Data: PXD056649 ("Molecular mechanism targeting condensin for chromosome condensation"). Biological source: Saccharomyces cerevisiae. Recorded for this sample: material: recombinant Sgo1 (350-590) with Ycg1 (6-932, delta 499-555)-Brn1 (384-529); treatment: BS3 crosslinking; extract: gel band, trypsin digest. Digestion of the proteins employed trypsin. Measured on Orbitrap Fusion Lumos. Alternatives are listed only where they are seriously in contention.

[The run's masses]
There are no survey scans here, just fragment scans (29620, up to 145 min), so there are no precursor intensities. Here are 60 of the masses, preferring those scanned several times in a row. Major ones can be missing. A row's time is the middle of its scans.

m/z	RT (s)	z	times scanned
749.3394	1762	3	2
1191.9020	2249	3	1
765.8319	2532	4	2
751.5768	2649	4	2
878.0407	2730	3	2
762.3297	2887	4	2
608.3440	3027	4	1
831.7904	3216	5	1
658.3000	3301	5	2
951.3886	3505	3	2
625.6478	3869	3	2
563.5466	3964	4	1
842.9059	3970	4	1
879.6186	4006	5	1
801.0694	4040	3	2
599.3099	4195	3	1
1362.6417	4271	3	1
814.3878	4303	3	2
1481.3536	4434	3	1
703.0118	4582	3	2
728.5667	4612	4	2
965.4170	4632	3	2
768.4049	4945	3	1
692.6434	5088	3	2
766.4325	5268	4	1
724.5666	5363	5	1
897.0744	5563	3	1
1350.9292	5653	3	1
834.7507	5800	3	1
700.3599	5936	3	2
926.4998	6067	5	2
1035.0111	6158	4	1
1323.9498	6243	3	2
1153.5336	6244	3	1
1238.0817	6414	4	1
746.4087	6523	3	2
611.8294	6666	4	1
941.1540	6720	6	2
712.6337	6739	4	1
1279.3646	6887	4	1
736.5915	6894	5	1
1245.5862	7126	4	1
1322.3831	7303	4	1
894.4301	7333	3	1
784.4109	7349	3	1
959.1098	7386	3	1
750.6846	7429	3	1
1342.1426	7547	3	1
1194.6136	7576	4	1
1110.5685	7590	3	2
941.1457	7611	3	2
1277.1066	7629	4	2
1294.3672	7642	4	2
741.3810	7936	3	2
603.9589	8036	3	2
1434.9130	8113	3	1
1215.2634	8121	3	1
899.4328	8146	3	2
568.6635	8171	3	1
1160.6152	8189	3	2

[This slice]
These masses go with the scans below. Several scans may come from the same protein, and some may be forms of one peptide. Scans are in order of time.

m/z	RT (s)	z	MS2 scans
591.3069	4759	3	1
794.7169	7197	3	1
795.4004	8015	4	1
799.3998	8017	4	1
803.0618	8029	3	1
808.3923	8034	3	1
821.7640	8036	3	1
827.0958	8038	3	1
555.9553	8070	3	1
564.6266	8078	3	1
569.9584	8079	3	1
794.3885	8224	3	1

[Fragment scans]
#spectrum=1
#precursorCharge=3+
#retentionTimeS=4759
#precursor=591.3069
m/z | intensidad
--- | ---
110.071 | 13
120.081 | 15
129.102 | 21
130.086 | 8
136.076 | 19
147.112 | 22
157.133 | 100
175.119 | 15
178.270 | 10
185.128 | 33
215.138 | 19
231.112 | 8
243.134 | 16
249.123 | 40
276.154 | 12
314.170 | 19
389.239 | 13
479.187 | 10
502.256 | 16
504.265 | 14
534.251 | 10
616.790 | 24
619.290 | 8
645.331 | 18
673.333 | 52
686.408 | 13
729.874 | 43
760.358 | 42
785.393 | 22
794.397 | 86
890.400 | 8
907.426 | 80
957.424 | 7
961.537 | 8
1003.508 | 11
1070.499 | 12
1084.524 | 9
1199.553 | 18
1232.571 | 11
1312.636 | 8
Rank 1: AIEIINDIRDDDIEK
Probability: 99%
From: Condensin complex subunit 3 (YCG1, Q06680)
Assignments:
147.112 → y1
276.154 → y2
389.239 → y3
504.265 → y4
619.290 → y5
1003.508 → y8
502.256 → y8 2+
1232.571 → y10
616.790 → y10 2+
673.333 → y11 2+
729.874 → y12 2+
794.397 → y13 2+
185.128 → b2
314.170 → b3
129.102 → y1-H2O
130.086 → y1-NH3
785.393 → y13-H2O 2+
157.133 → a2
215.138 → int IE-CO
243.134 → int IE

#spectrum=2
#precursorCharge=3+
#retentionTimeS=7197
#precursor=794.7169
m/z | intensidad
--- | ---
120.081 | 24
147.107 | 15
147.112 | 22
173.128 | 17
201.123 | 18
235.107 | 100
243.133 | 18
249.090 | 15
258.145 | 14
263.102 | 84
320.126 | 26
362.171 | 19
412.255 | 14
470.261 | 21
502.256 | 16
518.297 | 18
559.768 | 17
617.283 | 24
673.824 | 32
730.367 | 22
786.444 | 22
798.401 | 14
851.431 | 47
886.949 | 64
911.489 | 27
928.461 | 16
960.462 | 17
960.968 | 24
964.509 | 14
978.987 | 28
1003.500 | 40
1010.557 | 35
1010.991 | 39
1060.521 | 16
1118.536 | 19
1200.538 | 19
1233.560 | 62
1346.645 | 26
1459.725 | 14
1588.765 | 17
Relative to scan 1, this peptide measures about 610.23 Da heavier. The peaks in common include that scan's y1, y8 and y8 2+.
Rank 1: DFVTM[Oxidation]AIEIIN[Deamidated]DIRDDDIEK
Probability: 99%
From: Condensin complex subunit 3 (YCG1, Q06680)
Assignments:
147.112 → y1
1003.500 → y8
502.256 → y8 2+
1118.536 → y9
559.768 → y9 2+
1233.560 → y10
617.283 → y10 2+
1346.645 → y11
673.824 → y11 2+
1459.725 → y12
730.367 → y12 2+
1588.765 → y13
851.431 → y14 2+
886.949 → y15 2+
960.462 → y16 2+
1010.991 → y17 2+
1060.521 → y18 2+
263.102 → b2
362.171 → b3
258.145 → y2-H2O
928.461 → y16-CH4SO 2+
978.987 → y17-CH4SO 2+
235.107 → a2
173.128 → int VT-CO
201.123 → int VT
243.133 → int IE
249.090 → int TM[Oxidation]
320.126 → int TM[Oxidation]A
120.081 → immonium F
960.968 → y16 2+ iso1

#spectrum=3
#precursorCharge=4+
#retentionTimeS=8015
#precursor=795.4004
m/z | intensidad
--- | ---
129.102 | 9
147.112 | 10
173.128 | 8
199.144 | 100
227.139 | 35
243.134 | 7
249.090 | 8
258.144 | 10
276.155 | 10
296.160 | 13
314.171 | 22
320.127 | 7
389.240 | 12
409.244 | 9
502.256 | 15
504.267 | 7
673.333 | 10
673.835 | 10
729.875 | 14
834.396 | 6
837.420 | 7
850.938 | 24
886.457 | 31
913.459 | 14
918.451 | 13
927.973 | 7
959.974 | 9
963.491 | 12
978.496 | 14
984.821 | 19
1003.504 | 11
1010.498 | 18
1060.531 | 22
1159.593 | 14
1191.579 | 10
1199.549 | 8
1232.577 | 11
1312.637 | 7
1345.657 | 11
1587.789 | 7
Compared with scan 2, this peptide measures about 796.44 Da heavier. Shared peaks include that scan's y1, y8 and y8 2+.
Rank 1: [Delta:H(2)C(2)]-SLSINEKDFVTM[Oxidation]AIEIINDIRDDDIEK
Probability: 85%
Runners-up: another sequence or form - 15%
From: Condensin complex subunit 3 (YCG1, Q06680)
Assignments:
147.112 → y1
276.155 → y2
389.240 → y3
504.267 → y4
1003.504 → y8
502.256 → y8 2+
1232.577 → y10
1345.657 → y11
673.333 → y11 2+
729.875 → y12 2+
1587.789 → y13
850.938 → y14 2+
886.457 → y15 2+
959.974 → y16 2+
1010.498 → y17 2+
984.821 → y25 3+
227.139 → b2
314.171 → b3
913.459 → b8
1060.531 → b9
1159.593 → b10
129.102 → y1-H2O
258.144 → y2-H2O
927.973 → y16-CH4SO 2+
978.496 → y17-CH4SO 2+
296.160 → b3-H2O
409.244 → b4-H2O
199.144 → a2
243.134 → int IE
249.090 → int TM[Oxidation]
320.127 → int TM[Oxidation]A
673.835 → y11 2+ iso1

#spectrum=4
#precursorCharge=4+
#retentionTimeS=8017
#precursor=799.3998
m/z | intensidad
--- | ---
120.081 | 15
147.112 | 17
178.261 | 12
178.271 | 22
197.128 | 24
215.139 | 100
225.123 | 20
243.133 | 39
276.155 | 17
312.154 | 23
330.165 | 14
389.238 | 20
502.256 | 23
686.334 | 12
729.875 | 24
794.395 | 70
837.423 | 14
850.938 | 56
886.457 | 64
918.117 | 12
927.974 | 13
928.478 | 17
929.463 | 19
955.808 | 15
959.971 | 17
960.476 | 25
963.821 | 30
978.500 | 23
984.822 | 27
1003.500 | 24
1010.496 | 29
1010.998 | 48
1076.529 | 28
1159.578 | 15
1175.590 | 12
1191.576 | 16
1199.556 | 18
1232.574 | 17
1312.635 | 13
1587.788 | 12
Relative to scan 3, the neutral mass is about 16.00 Da heavier. The peaks in common include that scan's y10, y12 2+, y13, y14 2+, y15 2+, y16 2+, y17 2+ and y25 3+. Shifted by that mass: that scan's b2 to 243.133, b3 to 330.165, b8 to 929.463, b9 to 1076.529, b10 to 1175.590.
Rank 1: [Acetyl]-SLSINEKDFVTM[Oxidation]AIEIINDIRDDDIEK
Probability: 85%
Runners-up: another sequence or form - 15%
From: Condensin complex subunit 3 (YCG1, Q06680)
Assignments:
147.112 → y1
276.155 → y2
389.238 → y3
1003.500 → y8
502.256 → y8 2+
1232.574 → y10
729.875 → y12 2+
1587.788 → y13
794.395 → y13 2+
850.938 → y14 2+
886.457 → y15 2+
959.971 → y16 2+
1010.496 → y17 2+
918.117 → y23 3+
955.808 → y24 3+
984.822 → y25 3+
243.133 → b2
330.165 → b3
686.334 → b6
929.463 → b8
1076.529 → b9
1175.590 → b10
927.974 → y16-CH4SO 2+
978.500 → y17-CH4SO 2+
225.123 → b2-H2O
312.154 → b3-H2O
215.139 → a2
120.081 → immonium F
928.478 → y16-CH4SO 2+ iso1
960.476 → y16 2+ iso1
1010.998 → y17 2+ iso1

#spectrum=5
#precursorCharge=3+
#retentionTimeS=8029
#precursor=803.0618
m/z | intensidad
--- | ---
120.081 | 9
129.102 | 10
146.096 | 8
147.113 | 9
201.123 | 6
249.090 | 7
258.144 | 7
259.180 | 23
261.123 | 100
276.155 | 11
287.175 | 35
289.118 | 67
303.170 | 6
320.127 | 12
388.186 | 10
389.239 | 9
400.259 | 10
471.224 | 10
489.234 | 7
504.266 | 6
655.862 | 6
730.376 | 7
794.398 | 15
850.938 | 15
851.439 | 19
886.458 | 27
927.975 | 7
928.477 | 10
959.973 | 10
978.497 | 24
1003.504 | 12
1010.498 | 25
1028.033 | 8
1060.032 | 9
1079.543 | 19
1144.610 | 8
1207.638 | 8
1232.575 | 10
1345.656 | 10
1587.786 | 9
Against scan 3, the neutral mass is about 771.41 Da lighter. Shared peaks include scan 3's y8, y10, y11, y13, y14 2+, y15 2+, y16 2+ and y17 2+. Shifted by that mass: scan 3's b9 to 289.118 (b2 here), b10 to 388.186 (b3 here).
Rank 1: [Delta:H(2)C(2)]-DFVTM[Oxidation]AIEIINDIRDDDIEK
Probability: 85%
Runners-up: another sequence or form - 15%
From: Condensin complex subunit 3 (YCG1, Q06680)
Assignments:
147.113 → y1
276.155 → y2
389.239 → y3
504.266 → y4
1003.504 → y8
1232.575 → y10
1345.656 → y11
1587.786 → y13
794.398 → y13 2+
850.938 → y14 2+
886.458 → y15 2+
959.973 → y16 2+
1010.498 → y17 2+
1060.032 → y18 2+
289.118 → b2
388.186 → b3
489.234 → b4
129.102 → y1-H2O
258.144 → y2-H2O
927.975 → y16-CH4SO 2+
978.497 → y17-CH4SO 2+
1028.033 → y18-CH4SO 2+
471.224 → b4-H2O
261.123 → a2
201.123 → int VT
249.090 → int TM[Oxidation]
320.127 → int TM[Oxidation]A
120.081 → immonium F
851.439 → y14 2+ iso1
928.477 → y16-CH4SO 2+ iso1

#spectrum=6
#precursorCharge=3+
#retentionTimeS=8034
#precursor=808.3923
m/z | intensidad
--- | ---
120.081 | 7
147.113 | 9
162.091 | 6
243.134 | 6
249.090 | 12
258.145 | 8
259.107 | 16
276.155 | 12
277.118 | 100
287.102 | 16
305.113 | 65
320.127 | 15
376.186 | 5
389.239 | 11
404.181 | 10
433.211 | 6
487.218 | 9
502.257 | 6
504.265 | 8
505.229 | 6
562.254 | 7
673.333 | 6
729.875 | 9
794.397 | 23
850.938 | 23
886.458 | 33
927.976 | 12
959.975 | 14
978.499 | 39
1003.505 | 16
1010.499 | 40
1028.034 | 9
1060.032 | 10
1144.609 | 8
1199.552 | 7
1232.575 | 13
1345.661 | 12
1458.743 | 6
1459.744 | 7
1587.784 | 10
Compared with scan 4, the neutral mass is about 771.42 Da lighter. The peaks in common include scan 4's y10, y12 2+, y13, y13 2+, y14 2+, y15 2+, y16 2+ and y17 2+. Moved by the same mass: that scan's b9 to 305.113 (b2 here), b10 to 404.181 (b3 here).
Rank 1: [Acetyl]-DFVTM[Oxidation]AIEIINDIRDDDIEK
Probability: 85%
Runners-up: another sequence or form - 15%
From: Condensin complex subunit 3 (YCG1, Q06680)
Assignments:
147.113 → y1
276.155 → y2
389.239 → y3
504.265 → y4
1003.505 → y8
502.257 → y8 2+
1232.575 → y10
1345.661 → y11
673.333 → y11 2+
1458.743 → y12
729.875 → y12 2+
1587.784 → y13
794.397 → y13 2+
850.938 → y14 2+
886.458 → y15 2+
959.975 → y16 2+
1010.499 → y17 2+
1060.032 → y18 2+
305.113 → b2
404.181 → b3
505.229 → b4
258.145 → y2-H2O
927.976 → y16-CH4SO 2+
978.499 → y17-CH4SO 2+
1028.034 → y18-CH4SO 2+
287.102 → b2-H2O
487.218 → b4-H2O
277.118 → a2
376.186 → a3
243.134 → int IE
249.090 → int TM[Oxidation]
320.127 → int TM[Oxidation]A
433.211 → int TM[Oxidation]AI
120.081 → immonium F
1459.744 → y12 iso1

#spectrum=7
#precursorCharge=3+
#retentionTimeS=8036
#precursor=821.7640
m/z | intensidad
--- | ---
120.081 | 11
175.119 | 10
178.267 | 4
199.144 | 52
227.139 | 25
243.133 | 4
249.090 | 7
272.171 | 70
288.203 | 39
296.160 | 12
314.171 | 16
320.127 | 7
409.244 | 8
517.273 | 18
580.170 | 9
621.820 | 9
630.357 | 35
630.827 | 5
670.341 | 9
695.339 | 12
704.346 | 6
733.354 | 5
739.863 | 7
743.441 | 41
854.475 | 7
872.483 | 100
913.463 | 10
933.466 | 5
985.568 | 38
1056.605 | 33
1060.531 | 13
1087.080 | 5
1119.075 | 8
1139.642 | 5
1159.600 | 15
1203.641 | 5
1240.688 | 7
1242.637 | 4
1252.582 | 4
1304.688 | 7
Compared with scan 3, this peptide measures about 715.30 Da lighter. Recurring here: scan 3's b2, b3, b8, b9 and b10. Moved by the same mass: scan 3's y8 to 288.203 (y2 here), y10 to 517.273 (y4 here), y11 to 630.357 (y5 here), y13 to 872.483 (y7 here).
Rank 1: [Delta:H(2)C(2)]-SLSINEKDFVTM[Oxidation]AIEIINDIR
Probability: 70%
Runners-up: another sequence or form - 30%
From: Condensin complex subunit 3 (YCG1, Q06680), if the peptide is right
Assignments:
175.119 → y1
288.203 → y2
517.273 → y4
630.357 → y5
743.441 → y6
872.483 → y7
985.568 → y8
1056.605 → y9
1203.641 → y10
1304.688 → y11
1119.075 → y19 2+
227.139 → b2
314.171 → b3
670.341 → b6
913.463 → b8
1060.531 → b9
1159.600 → b10
630.827 → b11 2+
704.346 → b12 2+
739.863 → b13 2+
854.475 → y7-H2O
1139.642 → y10-CH4SO
1240.688 → y11-CH4SO
1087.080 → y19-CH4SO 2+
296.160 → b3-H2O
409.244 → b4-H2O
1242.637 → b11-H2O
621.820 → b11-H2O 2+
695.339 → b12-H2O 2+
199.144 → a2
243.133 → int IE
249.090 → int TM[Oxidation]
320.127 → int TM[Oxidation]A
120.081 → immonium F

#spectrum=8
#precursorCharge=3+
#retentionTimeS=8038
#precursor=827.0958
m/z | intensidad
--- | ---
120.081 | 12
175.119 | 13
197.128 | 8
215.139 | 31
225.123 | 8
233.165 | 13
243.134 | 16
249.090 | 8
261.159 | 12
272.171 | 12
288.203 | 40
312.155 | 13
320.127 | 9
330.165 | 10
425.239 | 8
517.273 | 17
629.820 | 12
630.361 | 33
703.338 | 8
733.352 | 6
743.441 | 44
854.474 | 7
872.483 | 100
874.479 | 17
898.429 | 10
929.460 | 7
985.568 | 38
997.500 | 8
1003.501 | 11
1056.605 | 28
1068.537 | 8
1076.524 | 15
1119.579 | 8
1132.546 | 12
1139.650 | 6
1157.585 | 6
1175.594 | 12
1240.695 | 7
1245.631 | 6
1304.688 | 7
Against scan 4, this peptide measures about 715.30 Da lighter. Recurring here: that scan's b2, b3, b8, b9 and b10. Moved by the same mass: that scan's y8 to 288.203 (y2 here), y10 to 517.273 (y4 here), y13 to 872.483 (y7 here).
Rank 1: [Acetyl]-SLSINEKDFVTM[Oxidation]AIEIINDIR
Probability: 85%
Runners-up: another sequence or form - 15%
From: Condensin complex subunit 3 (YCG1, Q06680)
Assignments:
175.119 → y1
288.203 → y2
517.273 → y4
630.361 → y5
743.441 → y6
872.483 → y7
985.568 → y8
1056.605 → y9
1304.688 → y11
243.134 → b2
330.165 → b3
929.460 → b8
1076.524 → b9
1175.594 → b10
854.474 → y7-H2O
1240.695 → y11-CH4SO
225.123 → b2-H2O
312.155 → b3-H2O
425.239 → b4-H2O
1157.585 → b10-H2O
629.820 → b11-H2O 2+
703.338 → b12-H2O 2+
215.139 → a2
249.090 → int TM[Oxidation]
320.127 → int TM[Oxidation]A
120.081 → immonium F

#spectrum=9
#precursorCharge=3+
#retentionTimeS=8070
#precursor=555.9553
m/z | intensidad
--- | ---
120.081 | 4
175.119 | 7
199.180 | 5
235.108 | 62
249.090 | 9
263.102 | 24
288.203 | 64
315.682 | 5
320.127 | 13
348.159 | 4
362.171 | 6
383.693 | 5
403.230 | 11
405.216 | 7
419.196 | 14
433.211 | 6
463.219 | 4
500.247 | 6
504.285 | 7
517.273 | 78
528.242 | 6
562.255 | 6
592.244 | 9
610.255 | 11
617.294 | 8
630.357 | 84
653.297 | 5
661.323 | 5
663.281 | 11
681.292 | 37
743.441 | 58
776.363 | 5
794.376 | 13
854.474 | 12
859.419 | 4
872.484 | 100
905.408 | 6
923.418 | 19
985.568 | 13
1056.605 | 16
Compared with scan 2, the neutral mass is about 716.28 Da lighter. Shared peaks include scan 2's b2 and b3. Shifted by that mass, divided by the ion's charge: that scan's y10 to 517.273 (y4 here), y11 to 630.357 (y5 here), y11 2+ to 315.682 (y5 2+ here), y12 to 743.441 (y6 here), y13 to 872.484 (y7 here).
Rank 1: DFVTM[Oxidation]AIEIINDIR
Probability: 99%
From: Condensin complex subunit 3 (YCG1, Q06680)
Assignments:
175.119 → y1
288.203 → y2
403.230 → y3
517.273 → y4
630.357 → y5
315.682 → y5 2+
743.441 → y6
872.484 → y7
985.568 → y8
1056.605 → y9
263.102 → b2
362.171 → b3
463.219 → b4
610.255 → b5
681.292 → b6
794.376 → b7
923.418 → b8
500.247 → y4-NH3
854.474 → y7-H2O
592.244 → b5-H2O
617.294 → b6-CH4SO
663.281 → b6-H2O
776.363 → b7-H2O
859.419 → b8-CH4SO
905.408 → b8-H2O
235.108 → a2
653.297 → a6
249.090 → int TM[Oxidation]
320.127 → int TM[Oxidation]A
348.159 → int VTM[Oxidation]
419.196 → int VTM[Oxidation]A
433.211 → int TM[Oxidation]AI
120.081 → immonium F

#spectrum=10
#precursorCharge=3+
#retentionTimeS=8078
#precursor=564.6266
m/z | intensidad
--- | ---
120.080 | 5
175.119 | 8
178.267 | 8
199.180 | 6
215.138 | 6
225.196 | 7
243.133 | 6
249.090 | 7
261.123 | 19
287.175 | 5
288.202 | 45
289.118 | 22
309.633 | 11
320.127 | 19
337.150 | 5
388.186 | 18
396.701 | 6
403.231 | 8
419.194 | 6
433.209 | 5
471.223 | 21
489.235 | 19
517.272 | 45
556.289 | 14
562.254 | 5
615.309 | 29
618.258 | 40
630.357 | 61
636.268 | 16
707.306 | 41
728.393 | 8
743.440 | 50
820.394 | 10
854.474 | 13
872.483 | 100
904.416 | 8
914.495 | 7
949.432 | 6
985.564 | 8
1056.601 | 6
Against scan 9, this peptide measures about 26.01 Da heavier. The peaks in common include scan 9's y2, y3, y4, y5, y6, y7, y8 and y9. Shifted by that mass: that scan's b2 to 289.118, b3 to 388.186, b4 to 489.235, b5 to 636.268, b6 to 707.306.
Rank 1: [Delta:H(2)C(2)]-DFVTM[Oxidation]AIEIINDIR
Probability: 90%
From: Condensin complex subunit 3 (YCG1, Q06680)
Assignments:
175.119 → y1
288.202 → y2
403.231 → y3
517.272 → y4
630.357 → y5
743.440 → y6
872.483 → y7
985.564 → y8
1056.601 → y9
289.118 → b2
388.186 → b3
489.235 → b4
636.268 → b5
707.306 → b6
820.394 → b7
949.432 → b8
854.474 → y7-H2O
471.223 → b4-H2O
618.258 → b5-H2O
261.123 → a2
215.138 → int IE-CO
243.133 → int IE
249.090 → int TM[Oxidation]
320.127 → int TM[Oxidation]A
419.194 → int VTM[Oxidation]A
433.209 → int TM[Oxidation]AI
120.080 → immonium F

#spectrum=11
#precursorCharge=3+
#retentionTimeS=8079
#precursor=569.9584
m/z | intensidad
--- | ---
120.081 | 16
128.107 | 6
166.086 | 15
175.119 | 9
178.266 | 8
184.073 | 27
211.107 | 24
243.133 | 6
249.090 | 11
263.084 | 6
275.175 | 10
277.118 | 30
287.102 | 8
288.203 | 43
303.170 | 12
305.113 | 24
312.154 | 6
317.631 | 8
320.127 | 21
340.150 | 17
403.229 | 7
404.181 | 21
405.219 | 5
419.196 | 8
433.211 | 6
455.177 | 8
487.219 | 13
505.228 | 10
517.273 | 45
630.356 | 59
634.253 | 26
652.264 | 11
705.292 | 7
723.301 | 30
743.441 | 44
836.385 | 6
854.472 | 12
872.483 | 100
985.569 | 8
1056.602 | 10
Against scan 9, the neutral mass is about 42.01 Da heavier. The peaks in common include that scan's y2, y3, y4, y5, y6, y7, y8 and y9. Moved by the same mass: scan 9's b2 to 305.113, b3 to 404.181, b4 to 505.228, b5 to 652.264, b6 to 723.301.
Rank 1: [Acetyl]-DFVTM[Oxidation]AIEIINDIR
Probability: 85%
Runners-up: another sequence or form - 15%
From: Condensin complex subunit 3 (YCG1, Q06680)
Assignments:
175.119 → y1
288.203 → y2
403.229 → y3
517.273 → y4
630.356 → y5
743.441 → y6
872.483 → y7
985.569 → y8
1056.602 → y9
305.113 → b2
404.181 → b3
505.228 → b4
652.264 → b5
723.301 → b6
836.385 → b7
854.472 → y7-H2O
287.102 → b2-H2O
487.219 → b4-H2O
634.253 → b5-H2O
705.292 → b6-H2O
277.118 → a2
243.133 → int IE
249.090 → int TM[Oxidation]
320.127 → int TM[Oxidation]A
419.196 → int VTM[Oxidation]A
433.211 → int TM[Oxidation]AI
120.081 → immonium F

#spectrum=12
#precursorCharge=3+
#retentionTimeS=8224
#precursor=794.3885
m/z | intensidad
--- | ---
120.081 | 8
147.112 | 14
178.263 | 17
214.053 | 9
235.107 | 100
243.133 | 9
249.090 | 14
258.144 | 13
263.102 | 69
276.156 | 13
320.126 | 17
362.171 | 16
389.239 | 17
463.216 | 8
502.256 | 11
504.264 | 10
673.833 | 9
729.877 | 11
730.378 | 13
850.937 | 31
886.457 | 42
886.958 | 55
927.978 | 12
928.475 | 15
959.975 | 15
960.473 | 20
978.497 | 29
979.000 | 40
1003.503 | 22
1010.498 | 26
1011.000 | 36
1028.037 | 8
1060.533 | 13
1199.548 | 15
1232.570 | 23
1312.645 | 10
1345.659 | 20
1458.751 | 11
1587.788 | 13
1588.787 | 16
Against scan 2, the neutral mass is about 0.99 Da lighter. The peaks in common include scan 2's b2, b3, y1, y8 and y8 2+. Moved by the same mass, divided by the ion's charge: scan 2's y10 to 1232.570, y11 to 1345.659, y12 to 1458.751, y12 2+ to 729.877, y13 to 1587.788.
Rank 1: DFVTM[Oxidation]AIEIINDIRDDDIEK
Probability: 99%
From: Condensin complex subunit 3 (YCG1, Q06680)
Assignments:
147.112 → y1
276.156 → y2
389.239 → y3
504.264 → y4
1003.503 → y8
502.256 → y8 2+
1232.570 → y10
1345.659 → y11
1458.751 → y12
729.877 → y12 2+
1587.788 → y13
850.937 → y14 2+
886.457 → y15 2+
959.975 → y16 2+
1010.498 → y17 2+
263.102 → b2
362.171 → b3
463.216 → b4
258.144 → y2-H2O
927.978 → y16-CH4SO 2+
978.497 → y17-CH4SO 2+
730.378 → b7-CH4SO
235.107 → a2
243.133 → int IE
249.090 → int TM[Oxidation]
320.126 → int TM[Oxidation]A
120.081 → immonium F
886.958 → y15 2+ iso1
928.475 → y16-CH4SO 2+ iso1
960.473 → y16 2+ iso1
979.000 → y17-CH4SO 2+ iso1
1011.000 → y17 2+ iso1
1588.787 → y13 iso1

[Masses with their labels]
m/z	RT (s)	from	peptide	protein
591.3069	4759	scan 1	AIEIINDIRDDDIEK	YCG1
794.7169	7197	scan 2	DFVTM[Oxidation]AIEIIN[Deamidated]DIRDDDIEK	YCG1
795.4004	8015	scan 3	[Delta:H(2)C(2)]-SLSINEKDFVTM[Oxidation]AIEIINDIRDDDIEK	YCG1
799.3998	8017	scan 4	[Acetyl]-SLSINEKDFVTM[Oxidation]AIEIINDIRDDDIEK	YCG1
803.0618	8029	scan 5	[Delta:H(2)C(2)]-DFVTM[Oxidation]AIEIINDIRDDDIEK	YCG1
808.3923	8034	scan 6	[Acetyl]-DFVTM[Oxidation]AIEIINDIRDDDIEK	YCG1
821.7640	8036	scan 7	[Delta:H(2)C(2)]-SLSINEKDFVTM[Oxidation]AIEIINDIR (uncertain)	YCG1, if the peptide is right
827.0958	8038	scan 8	[Acetyl]-SLSINEKDFVTM[Oxidation]AIEIINDIR	YCG1
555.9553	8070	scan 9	DFVTM[Oxidation]AIEIINDIR	YCG1
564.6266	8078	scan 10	[Delta:H(2)C(2)]-DFVTM[Oxidation]AIEIINDIR	YCG1
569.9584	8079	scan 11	[Acetyl]-DFVTM[Oxidation]AIEIINDIR	YCG1
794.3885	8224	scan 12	DFVTM[Oxidation]AIEIINDIRDDDIEK	YCG1

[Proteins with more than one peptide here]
- Scans 1, 2, 3, 4, 5, 6, 8, 9, 10, 11 and 12: 5 peptides of Condensin complex subunit 3 (YCG1, Q06680). These scans cover residues 470-496 of its 1035 residues. Scan 7 may belong here too.